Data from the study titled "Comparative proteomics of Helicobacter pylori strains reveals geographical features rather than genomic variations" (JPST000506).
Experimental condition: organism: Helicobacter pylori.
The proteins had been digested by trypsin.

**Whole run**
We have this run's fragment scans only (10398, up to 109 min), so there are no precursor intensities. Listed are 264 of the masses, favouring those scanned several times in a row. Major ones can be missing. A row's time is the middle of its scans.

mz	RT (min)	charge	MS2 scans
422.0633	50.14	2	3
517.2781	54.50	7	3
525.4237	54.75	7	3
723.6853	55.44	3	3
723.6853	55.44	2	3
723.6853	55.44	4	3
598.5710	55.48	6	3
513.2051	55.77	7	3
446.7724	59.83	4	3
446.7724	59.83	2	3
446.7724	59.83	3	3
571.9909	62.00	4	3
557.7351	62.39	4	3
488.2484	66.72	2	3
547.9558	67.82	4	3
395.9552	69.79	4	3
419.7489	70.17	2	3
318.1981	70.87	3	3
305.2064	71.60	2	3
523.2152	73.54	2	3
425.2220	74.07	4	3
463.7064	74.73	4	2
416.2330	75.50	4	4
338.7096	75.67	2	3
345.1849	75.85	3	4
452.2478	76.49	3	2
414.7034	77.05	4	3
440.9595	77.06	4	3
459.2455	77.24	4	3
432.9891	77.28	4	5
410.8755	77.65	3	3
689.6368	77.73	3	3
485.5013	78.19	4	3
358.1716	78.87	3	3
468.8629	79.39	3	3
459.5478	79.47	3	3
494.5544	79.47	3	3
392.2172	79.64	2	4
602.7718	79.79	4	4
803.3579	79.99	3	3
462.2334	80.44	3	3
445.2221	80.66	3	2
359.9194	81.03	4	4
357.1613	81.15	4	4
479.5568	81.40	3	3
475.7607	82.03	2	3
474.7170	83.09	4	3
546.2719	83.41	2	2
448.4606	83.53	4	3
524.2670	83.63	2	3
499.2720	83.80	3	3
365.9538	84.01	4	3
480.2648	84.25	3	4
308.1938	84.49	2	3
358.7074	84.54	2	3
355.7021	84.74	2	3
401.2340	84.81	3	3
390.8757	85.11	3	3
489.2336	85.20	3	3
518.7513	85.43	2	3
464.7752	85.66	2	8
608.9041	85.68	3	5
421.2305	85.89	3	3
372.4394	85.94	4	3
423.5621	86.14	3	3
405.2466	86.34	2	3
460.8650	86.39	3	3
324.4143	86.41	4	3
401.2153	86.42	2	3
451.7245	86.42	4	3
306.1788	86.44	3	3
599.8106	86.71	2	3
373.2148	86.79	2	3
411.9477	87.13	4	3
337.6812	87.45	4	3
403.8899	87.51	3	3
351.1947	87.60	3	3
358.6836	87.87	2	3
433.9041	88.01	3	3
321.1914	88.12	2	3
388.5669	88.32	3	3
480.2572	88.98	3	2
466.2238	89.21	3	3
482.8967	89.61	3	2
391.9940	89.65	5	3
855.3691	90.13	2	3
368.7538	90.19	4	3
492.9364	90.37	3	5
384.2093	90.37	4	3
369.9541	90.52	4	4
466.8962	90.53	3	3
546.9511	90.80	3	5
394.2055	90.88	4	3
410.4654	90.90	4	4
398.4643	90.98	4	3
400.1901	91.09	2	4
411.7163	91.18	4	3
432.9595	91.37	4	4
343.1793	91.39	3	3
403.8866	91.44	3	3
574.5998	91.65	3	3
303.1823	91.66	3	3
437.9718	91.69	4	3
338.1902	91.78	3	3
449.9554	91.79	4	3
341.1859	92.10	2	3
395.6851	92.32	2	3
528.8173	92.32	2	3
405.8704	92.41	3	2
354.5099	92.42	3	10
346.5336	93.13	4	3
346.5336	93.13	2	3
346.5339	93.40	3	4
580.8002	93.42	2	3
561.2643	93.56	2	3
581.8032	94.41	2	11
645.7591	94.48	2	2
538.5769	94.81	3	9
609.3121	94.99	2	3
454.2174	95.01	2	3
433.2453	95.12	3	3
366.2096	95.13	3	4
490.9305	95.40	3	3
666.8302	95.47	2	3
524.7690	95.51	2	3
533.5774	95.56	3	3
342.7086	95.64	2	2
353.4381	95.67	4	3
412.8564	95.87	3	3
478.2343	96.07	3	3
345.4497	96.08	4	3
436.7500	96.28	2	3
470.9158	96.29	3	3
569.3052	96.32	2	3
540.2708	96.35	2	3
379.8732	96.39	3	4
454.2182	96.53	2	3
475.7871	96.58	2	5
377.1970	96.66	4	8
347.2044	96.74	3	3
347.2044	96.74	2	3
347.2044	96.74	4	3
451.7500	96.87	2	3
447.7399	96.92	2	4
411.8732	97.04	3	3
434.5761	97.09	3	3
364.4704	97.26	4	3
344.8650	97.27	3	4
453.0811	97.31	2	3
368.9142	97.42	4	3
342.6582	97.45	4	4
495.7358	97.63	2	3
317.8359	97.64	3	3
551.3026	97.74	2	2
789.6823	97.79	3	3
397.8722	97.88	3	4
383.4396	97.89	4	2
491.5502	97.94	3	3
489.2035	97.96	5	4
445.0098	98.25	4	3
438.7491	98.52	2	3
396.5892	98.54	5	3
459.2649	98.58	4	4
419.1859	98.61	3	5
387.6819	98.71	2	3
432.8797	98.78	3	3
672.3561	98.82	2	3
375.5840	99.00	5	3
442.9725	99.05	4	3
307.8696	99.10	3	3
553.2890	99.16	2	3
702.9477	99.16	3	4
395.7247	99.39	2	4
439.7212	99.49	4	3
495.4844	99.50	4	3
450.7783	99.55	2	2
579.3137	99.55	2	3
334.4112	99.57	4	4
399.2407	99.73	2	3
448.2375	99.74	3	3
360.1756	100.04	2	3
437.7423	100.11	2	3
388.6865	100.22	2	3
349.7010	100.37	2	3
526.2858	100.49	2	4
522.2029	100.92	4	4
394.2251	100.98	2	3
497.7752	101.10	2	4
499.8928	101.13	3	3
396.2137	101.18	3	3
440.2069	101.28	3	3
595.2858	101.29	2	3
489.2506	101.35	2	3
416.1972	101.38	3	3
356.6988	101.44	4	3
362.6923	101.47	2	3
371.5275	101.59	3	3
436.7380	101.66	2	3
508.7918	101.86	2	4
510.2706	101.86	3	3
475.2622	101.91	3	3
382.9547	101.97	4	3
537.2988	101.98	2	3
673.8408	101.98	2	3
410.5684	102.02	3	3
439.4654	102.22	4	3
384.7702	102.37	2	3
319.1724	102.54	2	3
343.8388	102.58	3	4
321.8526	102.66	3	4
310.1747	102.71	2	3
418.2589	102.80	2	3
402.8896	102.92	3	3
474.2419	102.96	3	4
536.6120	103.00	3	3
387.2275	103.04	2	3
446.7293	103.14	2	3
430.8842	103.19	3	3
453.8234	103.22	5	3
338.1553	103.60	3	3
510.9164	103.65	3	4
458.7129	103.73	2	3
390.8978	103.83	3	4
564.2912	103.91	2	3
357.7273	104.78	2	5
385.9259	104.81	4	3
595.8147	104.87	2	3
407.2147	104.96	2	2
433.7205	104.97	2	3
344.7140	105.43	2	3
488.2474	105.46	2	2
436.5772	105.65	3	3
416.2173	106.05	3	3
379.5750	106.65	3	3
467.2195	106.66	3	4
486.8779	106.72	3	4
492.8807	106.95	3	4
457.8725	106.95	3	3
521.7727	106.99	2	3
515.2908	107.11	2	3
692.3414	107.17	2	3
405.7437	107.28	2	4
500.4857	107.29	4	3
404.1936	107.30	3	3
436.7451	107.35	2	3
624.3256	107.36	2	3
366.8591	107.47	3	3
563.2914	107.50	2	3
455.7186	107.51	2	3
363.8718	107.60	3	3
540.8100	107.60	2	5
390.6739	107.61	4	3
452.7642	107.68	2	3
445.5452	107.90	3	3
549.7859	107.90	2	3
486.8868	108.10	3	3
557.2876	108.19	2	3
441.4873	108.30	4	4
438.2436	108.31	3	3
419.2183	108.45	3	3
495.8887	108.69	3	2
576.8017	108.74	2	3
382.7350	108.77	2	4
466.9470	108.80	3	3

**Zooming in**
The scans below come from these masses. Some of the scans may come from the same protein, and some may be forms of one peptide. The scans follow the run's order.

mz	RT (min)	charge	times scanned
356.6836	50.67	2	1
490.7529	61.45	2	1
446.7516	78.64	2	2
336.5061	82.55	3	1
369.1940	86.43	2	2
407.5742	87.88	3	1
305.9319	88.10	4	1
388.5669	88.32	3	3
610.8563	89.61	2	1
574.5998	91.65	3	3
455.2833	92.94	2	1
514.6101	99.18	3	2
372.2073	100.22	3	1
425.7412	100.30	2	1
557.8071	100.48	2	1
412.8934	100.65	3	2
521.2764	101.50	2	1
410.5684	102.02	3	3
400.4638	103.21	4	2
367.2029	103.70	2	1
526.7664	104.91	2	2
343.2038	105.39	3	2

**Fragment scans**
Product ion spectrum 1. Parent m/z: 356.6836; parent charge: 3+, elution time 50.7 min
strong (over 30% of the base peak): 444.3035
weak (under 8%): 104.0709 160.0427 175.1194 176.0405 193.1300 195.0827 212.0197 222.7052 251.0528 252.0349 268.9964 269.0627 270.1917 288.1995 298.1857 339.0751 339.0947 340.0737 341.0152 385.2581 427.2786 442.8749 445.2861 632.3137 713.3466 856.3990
Possible sequences: no confident match

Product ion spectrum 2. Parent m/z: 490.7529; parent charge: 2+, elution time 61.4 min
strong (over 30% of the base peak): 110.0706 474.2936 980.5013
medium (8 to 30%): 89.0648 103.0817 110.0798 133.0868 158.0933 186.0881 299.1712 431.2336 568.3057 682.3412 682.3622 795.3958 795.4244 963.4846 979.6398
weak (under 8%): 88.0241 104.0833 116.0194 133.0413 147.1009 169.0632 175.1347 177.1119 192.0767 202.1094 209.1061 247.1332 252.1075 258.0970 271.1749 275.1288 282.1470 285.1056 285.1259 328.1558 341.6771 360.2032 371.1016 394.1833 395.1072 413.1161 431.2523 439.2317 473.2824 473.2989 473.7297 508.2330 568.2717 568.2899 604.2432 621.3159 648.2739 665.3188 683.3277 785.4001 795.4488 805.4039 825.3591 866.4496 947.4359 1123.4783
Possible sequences:
* NALNHANAR 99%
Protein: a variant or close relative of Glucose-6-phosphate 1-dehydrogenase (zwf, Q9ZKB2)
Matched peaks: 980.5013 parent; 110.0706 imm. H; 682.3412 y6; 431.2336 y4; 795.4244 y7; 299.1712 b3; 158.0933 a2; 186.0881 b2; 665.3188 y6-NH3; 282.1470 b3-NH3; 866.4496 y8; 360.2032 y3; 568.2899 y5; 621.3159 b6; 341.6771 y6^2; 169.0632 b2-NH3; 394.1833 internal-HANA; 271.1749 a3

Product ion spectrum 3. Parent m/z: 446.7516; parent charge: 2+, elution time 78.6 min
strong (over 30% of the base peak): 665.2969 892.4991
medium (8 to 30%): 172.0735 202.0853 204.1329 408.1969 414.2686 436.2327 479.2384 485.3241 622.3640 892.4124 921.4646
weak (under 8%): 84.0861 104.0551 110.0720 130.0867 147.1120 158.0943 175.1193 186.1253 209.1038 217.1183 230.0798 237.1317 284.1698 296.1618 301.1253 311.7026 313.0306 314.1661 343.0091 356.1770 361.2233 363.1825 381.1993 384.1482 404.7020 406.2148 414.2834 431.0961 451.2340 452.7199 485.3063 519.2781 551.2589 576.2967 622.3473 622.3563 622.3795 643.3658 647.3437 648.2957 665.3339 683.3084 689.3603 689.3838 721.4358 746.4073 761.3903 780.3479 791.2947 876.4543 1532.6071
Possible sequences:
* GNVHAPIGK 99%
Protein: Large ribosomal subunit protein uL1 (rplA, P56029)
Matched peaks: 892.4991 parent; 479.2384 b5; 204.1329 y2; 414.2686 y4; 172.0735 b2; 622.3640 y6; 408.1969 b4; 361.2233 y7^2; 186.1253 y2-H2O; 721.4358 y7; 110.0720 imm. H; 130.0867 y1-NH3; 689.3838 b7; 147.1120 y1; 451.2340 a5; 485.3063 y5; 746.4073 b8; 576.2967 b6

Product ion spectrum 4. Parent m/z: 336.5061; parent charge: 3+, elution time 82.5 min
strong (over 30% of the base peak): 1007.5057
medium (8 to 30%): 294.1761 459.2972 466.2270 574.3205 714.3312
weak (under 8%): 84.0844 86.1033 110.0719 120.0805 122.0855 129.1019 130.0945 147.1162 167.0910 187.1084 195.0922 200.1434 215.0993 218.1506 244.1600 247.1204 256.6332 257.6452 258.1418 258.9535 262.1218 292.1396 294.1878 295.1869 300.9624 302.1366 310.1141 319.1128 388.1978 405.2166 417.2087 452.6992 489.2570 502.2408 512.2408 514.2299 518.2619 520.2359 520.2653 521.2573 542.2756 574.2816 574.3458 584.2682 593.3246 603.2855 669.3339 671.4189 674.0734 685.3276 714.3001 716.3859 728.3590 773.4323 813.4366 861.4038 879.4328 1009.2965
Possible sequences:
* [+57.0215]-HPIHGDFK 50%
* H[+57.0215]PIHGDFK 40%
The doubt is over which residue is modified.
Protein: 2-oxoglutarate synthase subunit alpha (F7218_05775, A0A7K1P0Y5)
Matched peaks, taking the likeliest candidate: 1007.5057 parent; 714.3312 b6; 294.1761 y2; 466.2270 y4; 405.2166 b3; 167.0910 a1; 292.1396 b2; 542.2756 b4; 310.1141 internal-HGD; 603.2855 y5; 813.4366 y7; 110.0719 imm. H; 302.1366 y5^2; 129.1019 y1-H2O; 195.0922 b1; 120.0805 imm. F; 861.4038 b7; 147.1162 y1; 716.3859 y6

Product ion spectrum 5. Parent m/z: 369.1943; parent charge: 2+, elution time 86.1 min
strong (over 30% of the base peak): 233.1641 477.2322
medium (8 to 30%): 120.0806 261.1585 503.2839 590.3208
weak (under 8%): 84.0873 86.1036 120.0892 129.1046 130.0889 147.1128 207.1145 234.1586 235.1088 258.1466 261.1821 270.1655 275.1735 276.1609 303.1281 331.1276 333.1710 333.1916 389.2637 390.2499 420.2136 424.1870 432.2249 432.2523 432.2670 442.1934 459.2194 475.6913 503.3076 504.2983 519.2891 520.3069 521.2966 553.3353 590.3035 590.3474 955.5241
Possible sequences:
* FIGSGEK 99%
Protein: Signal recognition particle protein (ffh, P56005)
Matched peaks: 477.2322 y5; 233.1641 a2; 120.0806 imm. F; 590.3208 y6; 261.1585 b2; 420.2136 y4; 459.2194 y5-H2O; 331.1276 internal-GSGE; 258.1466 y2-H2O; 333.1710 y3; 147.1128 y1; 129.1046 y1-H2O; 130.0889 y1-NH3; 276.1609 y2

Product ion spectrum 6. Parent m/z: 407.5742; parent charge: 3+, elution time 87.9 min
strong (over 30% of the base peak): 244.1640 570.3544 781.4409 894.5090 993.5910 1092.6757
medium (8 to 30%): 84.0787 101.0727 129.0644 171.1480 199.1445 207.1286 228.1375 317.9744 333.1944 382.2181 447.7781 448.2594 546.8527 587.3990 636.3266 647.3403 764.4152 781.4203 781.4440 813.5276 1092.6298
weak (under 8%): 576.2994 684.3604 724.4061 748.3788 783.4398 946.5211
Possible sequences:
* GAVVLPH[+57.0215]GTGKK 40%
* GAVVLPHGTGK[+57.0215]K 15%
* GAVVLPHGTGKK[+57.0215] 5%
* something unlisted 40%
The doubt is over which residue is modified.
Protein: Large ribosomal subunit protein uL1 (rplA, P56029), if the peptide is right
Matched peaks, taking the likeliest candidate: 993.5910 y9; 781.4409 y7; 894.5090 y8; 1092.6298 y10; 228.1375 b3; 199.1445 internal-VV; 447.7781 y8^2; 171.1480 internal-VV-CO; 101.0727 a2; 764.4152 y7-NH3; 84.0787 imm. K-NH3; 129.0644 b2; 382.2181 y7-H2O^2; 546.8527 y10^2; 684.3604 y6; 946.5211 b10

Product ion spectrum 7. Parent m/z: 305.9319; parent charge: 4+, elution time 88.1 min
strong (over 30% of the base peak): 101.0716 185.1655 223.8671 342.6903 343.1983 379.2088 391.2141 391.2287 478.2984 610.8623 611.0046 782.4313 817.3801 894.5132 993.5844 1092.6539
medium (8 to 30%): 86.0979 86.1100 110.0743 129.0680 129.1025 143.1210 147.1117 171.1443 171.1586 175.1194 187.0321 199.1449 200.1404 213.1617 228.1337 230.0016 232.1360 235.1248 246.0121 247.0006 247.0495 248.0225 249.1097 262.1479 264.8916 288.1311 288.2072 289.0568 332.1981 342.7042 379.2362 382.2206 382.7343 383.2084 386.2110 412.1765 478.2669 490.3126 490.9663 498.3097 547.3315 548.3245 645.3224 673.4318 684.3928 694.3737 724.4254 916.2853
Possible sequences:
* GAVVLPHGTGK[+57.0215]K 45%
* GAVVLPH[+57.0215]GTGKK 30%
* something unlisted 25%
The doubt is over which residue is modified.
Protein: Large ribosomal subunit protein uL1 (rplA, P56029), if the peptide is right
Matched peaks, taking the likeliest candidate: 894.5132 y8; 391.2141 y7^2; 1092.6539 y10; 101.0716 a2; 993.5844 y9; 342.6903 y6^2; 610.8623 parent^2; 228.1337 b3; 547.3315 y5; 86.0979 imm. L/I; 129.0680 b2; 490.3126 y4; 382.2206 y7-H2O^2; 684.3928 y6; 200.1404 a3; 147.1117 y1; 129.1025 y1-H2O

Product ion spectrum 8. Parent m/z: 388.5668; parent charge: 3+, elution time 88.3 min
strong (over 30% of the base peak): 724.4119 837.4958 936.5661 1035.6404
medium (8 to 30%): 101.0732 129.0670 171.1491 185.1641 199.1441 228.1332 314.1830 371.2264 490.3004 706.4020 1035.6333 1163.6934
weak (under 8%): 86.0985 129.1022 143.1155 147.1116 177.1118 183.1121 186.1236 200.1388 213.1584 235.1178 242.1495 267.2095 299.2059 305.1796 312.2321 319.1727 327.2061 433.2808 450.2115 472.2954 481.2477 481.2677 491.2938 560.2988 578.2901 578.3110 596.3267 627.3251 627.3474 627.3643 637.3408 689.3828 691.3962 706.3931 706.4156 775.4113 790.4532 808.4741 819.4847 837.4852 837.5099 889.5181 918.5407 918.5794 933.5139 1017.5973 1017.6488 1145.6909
Possible sequences:
* GAVVLPHGTGKK 99%
Protein: Large ribosomal subunit protein uL1 (rplA, P56029)
Matched peaks: 724.4119 y7; 936.5661 y9; 837.4958 y8; 1163.6934 parent; 1035.6333 y10; 228.1332 b3; 199.1441 internal-VV; 129.0670 b2; 101.0732 a2; 490.3004 y5; 706.4020 y7-H2O; 185.1641 internal-VL-CO; 171.1491 internal-VV-CO; 314.1830 y6^2; 627.3643 y6; 213.1584 internal-VL; 235.1178 internal-PH; 200.1388 a3; 578.3110 internal-PHGTGK; 327.2061 b4; 147.1116 y1; 819.4847 y8-H2O; 918.5407 y9-H2O; 305.1796 y6-H2O^2; 86.0985 imm. L/I; 129.1022 y1-H2O; 299.2059 a4; 312.2321 internal-VVL; 450.2115 internal-PHGTG; 433.2808 y4; 472.2954 y5-H2O; 186.1236 internal-GK; 889.5181 b10; 1017.5973 b11

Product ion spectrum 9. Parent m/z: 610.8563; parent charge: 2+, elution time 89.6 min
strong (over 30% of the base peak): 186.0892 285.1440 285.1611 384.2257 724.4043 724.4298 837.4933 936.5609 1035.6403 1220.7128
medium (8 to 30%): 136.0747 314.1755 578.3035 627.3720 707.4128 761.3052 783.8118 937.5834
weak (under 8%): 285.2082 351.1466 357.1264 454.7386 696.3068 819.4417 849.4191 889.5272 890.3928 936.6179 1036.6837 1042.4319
Possible sequences:
* [+57.0215]-GAVVLPHGTGKK 35%
* something unlisted 65%
Protein: Large ribosomal subunit protein uL1 (rplA, P56029), if the peptide is right
Matched peaks: 186.0892 b2; 1220.7128 parent; 724.4043 y7; 285.1611 b3; 384.2257 b4; 837.4933 y8; 1035.6403 y10; 936.5609 y9; 627.3720 y6; 578.3035 internal-PHGTGK; 314.1755 y6^2

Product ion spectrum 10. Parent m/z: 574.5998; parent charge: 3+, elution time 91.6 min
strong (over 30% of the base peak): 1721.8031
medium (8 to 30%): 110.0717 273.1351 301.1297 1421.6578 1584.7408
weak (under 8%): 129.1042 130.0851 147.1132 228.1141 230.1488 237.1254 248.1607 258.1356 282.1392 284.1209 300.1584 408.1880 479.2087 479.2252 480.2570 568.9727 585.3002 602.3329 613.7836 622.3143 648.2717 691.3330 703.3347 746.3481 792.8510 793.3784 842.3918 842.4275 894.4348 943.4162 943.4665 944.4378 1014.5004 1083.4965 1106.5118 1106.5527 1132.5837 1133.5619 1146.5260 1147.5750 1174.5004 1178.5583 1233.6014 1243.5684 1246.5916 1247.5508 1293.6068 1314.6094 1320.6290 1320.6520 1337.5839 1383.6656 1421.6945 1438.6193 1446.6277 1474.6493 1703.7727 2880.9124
Possible sequences:
* HYTSTGVREPDAC[+57.0215]TK 99%
Protein: a variant or close relative of Alginate lyase (B0X41_04290, A0AB36KFL6)
Matched peaks: 1721.8031 parent; 301.1297 b2; 1584.7408 y14; 1421.6578 y13; 273.1351 a2; 110.0717 imm. H; 479.2252 y4; 1243.5684 b11; 248.1607 y2; 1474.6493 b13; 1320.6290 y12; 792.8510 y14^2; 408.1880 y3; 147.1132 y1; 1314.6094 b12; 129.1042 y1-H2O; 284.1209 internal-PDA; 1446.6277 a13; 613.7836 b11-NH3^2; 130.0851 y1-NH3; 1233.6014 y11; 746.3481 b7; 230.1488 y2-H2O

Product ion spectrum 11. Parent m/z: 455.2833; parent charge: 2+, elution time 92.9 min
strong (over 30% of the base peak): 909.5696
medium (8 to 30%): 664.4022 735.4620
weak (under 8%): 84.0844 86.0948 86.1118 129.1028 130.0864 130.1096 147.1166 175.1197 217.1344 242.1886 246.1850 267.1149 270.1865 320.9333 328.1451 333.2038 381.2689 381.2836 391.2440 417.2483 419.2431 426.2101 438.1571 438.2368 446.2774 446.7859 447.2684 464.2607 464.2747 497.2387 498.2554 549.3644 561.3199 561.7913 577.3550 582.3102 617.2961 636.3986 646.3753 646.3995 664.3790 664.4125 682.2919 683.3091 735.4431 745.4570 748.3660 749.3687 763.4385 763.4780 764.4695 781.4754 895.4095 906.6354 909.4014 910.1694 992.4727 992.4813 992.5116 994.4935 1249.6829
Possible sequences:
* RLH[+57.0215]LSVK 75%
* [+57.0215]-RLHLSVK 15%
The doubt is over which residue is modified.
Protein: Nucleoside diphosphate kinase (ndk, P56075)
Matched peaks, taking the likeliest candidate: 735.4620 a6; 464.2747 b3; 664.3790 b5; 446.2774 parent-H2O^2; 646.3753 b5-H2O; 129.1028 y1-H2O; 763.4385 b6; 147.1166 y1; 745.4570 b6-H2O; 577.3550 b4; 86.0948 imm. L/I; 333.2038 y3; 246.1850 y2; 549.3644 a4; 446.7859 parent-NH3^2; 735.4431 y6-H2O; 130.0864 y1-NH3; 270.1865 b2; 242.1886 a2

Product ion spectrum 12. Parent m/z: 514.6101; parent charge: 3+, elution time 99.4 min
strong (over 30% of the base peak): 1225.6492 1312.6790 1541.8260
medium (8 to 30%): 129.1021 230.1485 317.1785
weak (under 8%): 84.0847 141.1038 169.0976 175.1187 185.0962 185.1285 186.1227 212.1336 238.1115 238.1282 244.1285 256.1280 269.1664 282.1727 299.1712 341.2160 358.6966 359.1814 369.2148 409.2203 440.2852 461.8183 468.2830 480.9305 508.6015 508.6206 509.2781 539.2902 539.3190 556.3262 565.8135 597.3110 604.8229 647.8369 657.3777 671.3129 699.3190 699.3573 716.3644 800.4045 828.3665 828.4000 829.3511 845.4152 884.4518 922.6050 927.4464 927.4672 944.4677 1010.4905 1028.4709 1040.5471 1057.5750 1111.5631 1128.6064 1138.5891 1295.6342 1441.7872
Possible sequences:
* TKSPALVEC[+57.0215]PQRR 99%
Protein: Small ribosomal subunit protein uS12 (rpsL, P0A0X4)
Matched peaks: 1312.6790 y11; 1225.6492 y10; 1541.8260 parent; 230.1485 b2; 317.1785 b3; 647.8369 y11-H2O^2; 828.3665 y6-NH3; 927.4464 y7-NH3; 256.1280 internal-SPA; 299.1712 b3-H2O; 1295.6342 y11-NH3; 699.3190 y5-NH3; 1057.5750 y8; 369.2148 internal-SPAL; 1111.5631 y9-NH3; 1040.5471 y8-NH3; 169.0976 internal-PA; 1128.6064 y9; 175.1187 y1; 508.6015 parent-H2O^3; 185.1285 internal-AL; 716.3644 y5; 539.3190 y4-NH3; 358.6966 y5^2; 845.4152 y6; 597.3110 b11-H2O^2; 185.0962 internal-SP; 212.1336 b2-H2O; 944.4677 y7; 141.1038 internal-PA-CO; 604.8229 y10-NH3^2; 480.9305 y12^3; 556.3262 y4; 409.2203 y10^3

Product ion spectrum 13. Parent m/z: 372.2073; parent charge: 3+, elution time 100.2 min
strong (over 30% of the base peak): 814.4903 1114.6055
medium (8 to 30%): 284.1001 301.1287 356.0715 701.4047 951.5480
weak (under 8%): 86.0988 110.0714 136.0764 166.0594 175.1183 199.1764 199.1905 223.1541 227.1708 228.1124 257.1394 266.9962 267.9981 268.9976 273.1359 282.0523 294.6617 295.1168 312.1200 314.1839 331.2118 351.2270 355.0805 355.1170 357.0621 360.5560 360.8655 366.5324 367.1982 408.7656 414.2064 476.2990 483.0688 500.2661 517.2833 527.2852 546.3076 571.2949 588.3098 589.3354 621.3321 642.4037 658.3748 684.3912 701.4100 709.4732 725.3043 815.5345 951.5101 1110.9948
Possible sequences:
* YHLIAGERR 99%
Protein: ParB/RepB/Spo0J family partition protein (F7218_06275, A0A1Q2Q781)
Matched peaks: 1114.6055 parent; 814.4903 y7; 951.5480 y8; 301.1287 b2; 701.4047 y6; 136.0764 imm. Y; 571.2949 y5-NH3; 273.1359 a2; 414.2064 b3; 110.0714 imm. H; 588.3098 y5; 175.1183 y1; 517.2833 y4; 366.5324 parent-NH3^3; 331.2118 y2; 527.2852 b4; 314.1839 y2-NH3; 294.6617 y5^2; 86.0988 imm. L/I; 684.3912 y6-NH3; 500.2661 y4-NH3

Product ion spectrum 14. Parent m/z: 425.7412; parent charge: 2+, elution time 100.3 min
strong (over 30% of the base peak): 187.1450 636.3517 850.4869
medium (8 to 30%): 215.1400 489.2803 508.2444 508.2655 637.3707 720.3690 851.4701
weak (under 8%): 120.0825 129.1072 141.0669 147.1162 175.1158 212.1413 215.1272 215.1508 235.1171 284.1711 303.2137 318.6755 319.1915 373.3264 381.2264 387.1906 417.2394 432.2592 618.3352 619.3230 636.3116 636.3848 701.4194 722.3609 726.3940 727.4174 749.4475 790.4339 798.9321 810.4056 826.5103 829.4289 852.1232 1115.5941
Possible sequences:
* TIFGERK 99%
Protein: MCE family protein (F7218_03135, A0A7K1P076)
Matched peaks: 636.3517 y5; 850.4869 parent; 187.1450 a2; 489.2803 y4; 215.1400 b2; 318.6755 y5^2; 618.3352 y5-H2O; 303.2137 y2; 417.2394 parent-NH3^2; 147.1162 y1; 120.0825 imm. F; 432.2592 y3; 749.4475 y6; 619.3230 y5-NH3

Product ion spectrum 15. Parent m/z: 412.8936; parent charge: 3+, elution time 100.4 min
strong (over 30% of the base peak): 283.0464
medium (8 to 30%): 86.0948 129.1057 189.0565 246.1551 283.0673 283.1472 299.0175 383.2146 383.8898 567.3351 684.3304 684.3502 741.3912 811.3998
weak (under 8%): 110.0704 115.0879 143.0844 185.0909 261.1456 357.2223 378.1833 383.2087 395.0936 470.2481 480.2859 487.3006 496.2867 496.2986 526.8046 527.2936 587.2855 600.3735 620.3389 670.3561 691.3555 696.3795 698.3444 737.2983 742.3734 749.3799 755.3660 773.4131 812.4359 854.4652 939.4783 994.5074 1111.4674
Possible sequences:
* SPLKDEAIHAR 99%
Protein: a variant or close relative of Protein jhp_1168 (jhp_1168, Q9ZJY0)
Matched peaks: 383.2146 y3; 811.3998 y7; 567.3351 y5; 86.0948 imm. L/I; 741.3912 b7; 246.1551 y2; 383.8898 y10^3; 854.4652 b8; 670.3561 b6; 496.2986 y4; 526.8046 y9^2; 185.0909 b2; 470.2481 y8^2; 110.0704 imm. H; 696.3795 y6; 939.4783 y8

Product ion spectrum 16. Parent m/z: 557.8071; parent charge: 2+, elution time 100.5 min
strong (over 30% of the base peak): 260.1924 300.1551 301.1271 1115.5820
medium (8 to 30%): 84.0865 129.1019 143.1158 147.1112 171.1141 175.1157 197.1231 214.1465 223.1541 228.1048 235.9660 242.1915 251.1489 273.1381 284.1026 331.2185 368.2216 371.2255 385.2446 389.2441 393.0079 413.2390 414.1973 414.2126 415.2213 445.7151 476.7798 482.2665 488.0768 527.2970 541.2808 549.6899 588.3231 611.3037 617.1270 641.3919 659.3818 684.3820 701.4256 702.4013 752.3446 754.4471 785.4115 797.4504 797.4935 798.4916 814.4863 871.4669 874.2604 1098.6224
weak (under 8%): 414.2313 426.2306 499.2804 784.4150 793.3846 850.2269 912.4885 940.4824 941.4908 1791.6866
The same neutral mass as scan 13, at another charge and at about the same time. Shared peaks include that scan's b2, b3, b4, y1, y2, y5 and y7.
Possible sequences:
* YHLIAGERR 99%
Protein: ParB/RepB/Spo0J family partition protein (F7218_06275, A0A1Q2Q781)
Matched peaks: 301.1271 b2; 814.4863 y7; 414.2126 b3; 684.3820 y6-NH3; 331.2185 y2; 588.3231 y5; 175.1157 y1; 273.1381 a2; 527.2970 b4; 797.4504 y7-NH3; 701.4256 y6; 499.2804 y4-H2O; 784.4150 b7; 940.4824 b8

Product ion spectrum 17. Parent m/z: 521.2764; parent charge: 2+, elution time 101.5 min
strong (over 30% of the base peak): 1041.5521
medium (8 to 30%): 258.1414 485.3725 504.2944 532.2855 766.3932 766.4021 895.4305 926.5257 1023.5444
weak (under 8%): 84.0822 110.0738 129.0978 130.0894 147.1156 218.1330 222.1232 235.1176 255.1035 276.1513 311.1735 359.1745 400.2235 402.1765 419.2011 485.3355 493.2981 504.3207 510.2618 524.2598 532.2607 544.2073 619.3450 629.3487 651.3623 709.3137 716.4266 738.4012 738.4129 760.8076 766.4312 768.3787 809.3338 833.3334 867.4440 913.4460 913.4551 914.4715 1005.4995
Possible sequences:
* DRFLPHEK 99%
Protein: Ppx/GppA family phosphatase (HK440_02280, A0AAE7DVC3)
Matched peaks: 1041.5521 parent; 532.2855 b4; 766.4021 b6; 895.4305 b7; 258.1414 y2-H2O; 504.2944 a4; 926.5257 y7; 510.2618 y4; 419.2011 b3; 738.4012 a6; 629.3487 b5; 110.0738 imm. H; 276.1513 y2; 867.4440 a7; 130.0894 y1-NH3; 255.1035 b2-NH3; 84.0822 imm. K-NH3; 402.1765 b3-NH3; 147.1156 y1

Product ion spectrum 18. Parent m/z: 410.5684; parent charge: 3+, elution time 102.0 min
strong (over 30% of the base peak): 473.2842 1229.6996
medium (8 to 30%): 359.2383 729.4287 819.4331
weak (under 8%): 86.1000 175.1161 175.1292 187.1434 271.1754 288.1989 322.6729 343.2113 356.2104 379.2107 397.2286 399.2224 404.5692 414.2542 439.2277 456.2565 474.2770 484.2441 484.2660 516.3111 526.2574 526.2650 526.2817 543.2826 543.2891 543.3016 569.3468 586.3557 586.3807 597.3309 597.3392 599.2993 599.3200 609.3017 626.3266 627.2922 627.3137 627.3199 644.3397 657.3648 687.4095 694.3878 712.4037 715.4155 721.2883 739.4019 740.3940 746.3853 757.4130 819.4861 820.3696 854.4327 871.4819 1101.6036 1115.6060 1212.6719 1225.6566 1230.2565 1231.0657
Possible sequences:
* KREETLNALR 99%
Protein: Lipoprotein (HG562_02740, A0AAE7TS54)
Matched peaks: 1229.6996 parent; 473.2842 y4; 729.4287 a6; 359.2383 y3; 456.2565 y4-NH3; 626.3266 b5-H2O; 288.1989 y2; 644.3397 b5; 379.2107 b6^2; 586.3557 y5; 739.4019 b6-H2O; 757.4130 b6; 740.3940 b6-NH3; 627.3137 b5-NH3; 687.4095 y6; 175.1161 y1; 854.4327 b7-NH3; 1101.6036 y9; 271.1754 y2-NH3; 322.6729 b5^2; 404.5692 parent-H2O^3; 414.2542 b3; 569.3468 y5-NH3; 871.4819 b7; 397.2286 b3-NH3; 543.2891 b4; 526.2650 b4-NH3

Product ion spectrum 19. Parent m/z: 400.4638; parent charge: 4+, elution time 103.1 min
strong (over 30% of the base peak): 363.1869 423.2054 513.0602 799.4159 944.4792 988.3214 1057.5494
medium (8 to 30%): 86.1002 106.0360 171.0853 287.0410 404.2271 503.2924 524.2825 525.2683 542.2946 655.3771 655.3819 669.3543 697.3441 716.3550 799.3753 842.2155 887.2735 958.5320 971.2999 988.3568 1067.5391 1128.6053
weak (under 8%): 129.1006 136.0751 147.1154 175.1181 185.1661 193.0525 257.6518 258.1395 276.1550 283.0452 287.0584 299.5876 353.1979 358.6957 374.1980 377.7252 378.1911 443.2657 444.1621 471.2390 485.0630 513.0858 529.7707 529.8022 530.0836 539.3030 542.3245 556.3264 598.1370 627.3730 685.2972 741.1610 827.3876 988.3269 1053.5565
Relative to scan 12, the neutral mass is about 57.02 Da heavier. The peaks in common include that scan's y1, y4, y5, y5^2, y7 and y9. Shifted by that mass: that scan's b3 to 374.1980.
Possible sequences:
* [+57.0215]-TKSPALVEC[+57.0215]PQRR 60%
* TK[+57.0215]SPALVEC[+57.0215]PQRR 10%
* something unlisted 30%
The doubt is over which residue is modified.
Protein: Small ribosomal subunit protein uS12 (rpsL, P0A0X4), if the peptide is right
Matched peaks, taking the likeliest candidate: 944.4792 y7; 1057.5494 y8; 423.2054 y6^2; 542.2946 b5; 655.3771 b6; 525.2683 b5-NH3; 524.2825 b5-H2O; 716.3550 y5; 1128.6053 y9; 358.6957 y5^2; 374.1980 b3; 539.3030 y4-NH3; 827.3876 y6-H2O; 353.1979 y8^3; 175.1181 y1; 627.3730 a6; 443.2657 a4; 377.7252 b7^2; 471.2390 b4; 556.3264 y4

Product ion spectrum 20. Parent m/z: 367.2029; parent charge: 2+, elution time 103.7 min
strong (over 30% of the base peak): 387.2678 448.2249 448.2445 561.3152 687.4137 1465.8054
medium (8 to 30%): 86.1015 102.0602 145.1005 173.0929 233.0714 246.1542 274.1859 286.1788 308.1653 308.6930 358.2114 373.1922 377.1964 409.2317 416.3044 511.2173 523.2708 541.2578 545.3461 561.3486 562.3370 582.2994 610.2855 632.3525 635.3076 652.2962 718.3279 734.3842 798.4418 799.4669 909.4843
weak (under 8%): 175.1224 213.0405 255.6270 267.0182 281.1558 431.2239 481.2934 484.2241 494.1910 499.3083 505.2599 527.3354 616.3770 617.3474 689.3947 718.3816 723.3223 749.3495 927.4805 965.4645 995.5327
Possible sequences:
* TAIAMAR 99%
Protein: Inosine-5'-monophosphate dehydrogenase (guaB, P56088)
Matched peaks: 561.3152 y5; 448.2249 y4; 173.0929 b2; 377.1964 y3; 632.3525 y6; 286.1788 b3; 145.1005 a2; 308.1653 y6-NH3^2; 358.2114 parent-H2O^2; 246.1542 y2; 431.2239 y4-NH3; 281.1558 y5^2; 175.1224 y1

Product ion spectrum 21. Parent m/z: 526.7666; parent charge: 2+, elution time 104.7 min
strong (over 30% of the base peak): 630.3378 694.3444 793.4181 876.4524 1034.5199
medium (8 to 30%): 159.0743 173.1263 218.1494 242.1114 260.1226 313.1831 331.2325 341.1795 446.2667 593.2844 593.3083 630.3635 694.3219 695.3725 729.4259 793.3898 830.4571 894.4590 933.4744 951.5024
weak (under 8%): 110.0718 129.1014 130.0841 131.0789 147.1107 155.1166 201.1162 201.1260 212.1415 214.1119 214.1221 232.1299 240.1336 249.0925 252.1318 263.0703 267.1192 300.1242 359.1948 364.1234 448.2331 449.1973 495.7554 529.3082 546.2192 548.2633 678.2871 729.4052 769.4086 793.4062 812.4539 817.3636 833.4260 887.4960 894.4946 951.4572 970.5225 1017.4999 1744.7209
Possible sequences:
* TGTVTM[+15.9949]DIAK 99%
Protein: Large ribosomal subunit protein uL1 (rplA, P56029)
Matched peaks: 694.3444 y6; 793.4181 y7; 876.4524 y8-H2O; 630.3378 y6-CH4SO; 260.1226 b3; 242.1114 b3-H2O; 218.1494 y2; 894.4590 y8; 593.2844 y5; 159.0743 b2; 331.2325 y3; 341.1795 b4-H2O; 951.5024 y9; 830.4571 y8-CH4SO; 446.2667 y4; 933.4744 y9-H2O; 729.4052 y7-CH4SO; 147.1107 y1; 201.1260 y2-NH3; 359.1948 b4; 129.1014 y1-H2O; 817.3636 b8-H2O; 232.1299 a3; 131.0789 a2; 263.0703 internal-M[+15.9949]D; 249.0925 internal-TM[+15.9949]; 130.0841 y1-NH3

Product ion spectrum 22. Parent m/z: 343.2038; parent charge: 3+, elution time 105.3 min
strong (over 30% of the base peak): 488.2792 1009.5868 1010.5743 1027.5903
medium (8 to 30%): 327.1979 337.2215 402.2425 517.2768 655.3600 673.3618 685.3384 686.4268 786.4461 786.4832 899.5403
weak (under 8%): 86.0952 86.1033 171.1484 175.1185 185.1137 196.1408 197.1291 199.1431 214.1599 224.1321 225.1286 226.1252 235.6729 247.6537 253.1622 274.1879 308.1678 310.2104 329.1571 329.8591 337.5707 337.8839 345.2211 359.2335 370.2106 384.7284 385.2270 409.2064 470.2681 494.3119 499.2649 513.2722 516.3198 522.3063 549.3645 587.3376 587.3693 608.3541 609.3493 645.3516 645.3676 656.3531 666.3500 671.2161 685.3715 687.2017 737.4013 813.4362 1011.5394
Possible sequences:
* QLIRDGAVR 99%
Protein: Hop family outer membrane protein HopF (hopF, A0A7K1NYD2)
Matched peaks: 1027.5903 parent; 673.3618 y6; 786.4461 y7; 402.2425 y4; 899.5403 y8; 517.2768 y5; 655.3600 y6-H2O; 337.2215 b3-H2O; 345.2211 y3; 274.1879 y2; 175.1185 y1; 86.0952 imm. L/I; 385.2270 y4-NH3; 608.3541 b5-H2O; 494.3119 b4-NH3; 499.2649 y5-H2O; 384.7284 y7-H2O^2; 329.1571 internal-RDG; 609.3493 b5-NH3; 666.3500 b6-NH3; 737.4013 b7-NH3; 225.1286 b2-NH3; 224.1321 b2-H2O; 247.6537 b4-NH3^2; 214.1599 a2; 656.3531 y6-NH3

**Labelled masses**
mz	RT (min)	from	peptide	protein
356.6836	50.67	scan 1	unassigned	-
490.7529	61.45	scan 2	NALNHANAR	a variant or close relative of zwf
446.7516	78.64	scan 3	GNVHAPIGK	rplA
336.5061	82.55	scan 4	[+57.0215]-HPIHGDFK (site uncertain)	2-oxoglutarate synthase subunit alpha (A0A7K1P0Y5)
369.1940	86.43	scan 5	FIGSGEK	ffh
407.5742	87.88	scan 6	GAVVLPH[+57.0215]GTGKK (only a guess)	rplA, if the peptide is right
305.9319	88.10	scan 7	GAVVLPHGTGK[+57.0215]K (only a guess)	rplA, if the peptide is right
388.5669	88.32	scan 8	GAVVLPHGTGKK	rplA
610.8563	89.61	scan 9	[+57.0215]-GAVVLPHGTGKK (only a guess)	rplA, if the peptide is right
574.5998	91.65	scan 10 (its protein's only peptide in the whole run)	HYTSTGVREPDAC[+57.0215]TK	a variant or close relative of Alginate lyase (A0AB36KFL6) (rests on one peptide)
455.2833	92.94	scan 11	RLH[+57.0215]LSVK (site uncertain)	ndk
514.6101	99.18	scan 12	TKSPALVEC[+57.0215]PQRR	rpsL
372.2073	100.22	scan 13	YHLIAGERR	ParB/RepB/Spo0J family partition protein (A0A1Q2Q781)
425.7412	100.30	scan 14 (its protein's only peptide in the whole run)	TIFGERK	MCE family protein (A0A7K1P076) (rests on one peptide)
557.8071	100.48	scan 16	YHLIAGERR	ParB/RepB/Spo0J family partition protein (A0A1Q2Q781)
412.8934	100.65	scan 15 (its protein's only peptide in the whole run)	SPLKDEAIHAR	a variant or close relative of jhp_1168 (rests on one peptide)
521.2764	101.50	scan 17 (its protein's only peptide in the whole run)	DRFLPHEK	Ppx/GppA family phosphatase (A0AAE7DVC3) (rests on one peptide)
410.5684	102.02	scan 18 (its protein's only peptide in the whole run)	KREETLNALR	Lipoprotein (A0AAE7TS54) (rests on one peptide)
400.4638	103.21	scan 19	[+57.0215]-TKSPALVEC[+57.0215]PQRR (uncertain)	rpsL, if the peptide is right
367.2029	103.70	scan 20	TAIAMAR	guaB
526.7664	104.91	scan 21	TGTVTM[+15.9949]DIAK	rplA
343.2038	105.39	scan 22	QLIRDGAVR	hopF

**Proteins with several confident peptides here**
- Scans 3, 8 and 21: 3 peptides of Large ribosomal subunit protein uL1 (rplA, P56029). These scans cover residues 62-73, 143-152 and 170-178 of its 234 residues. Scans 6, 7 and 9 may belong here too.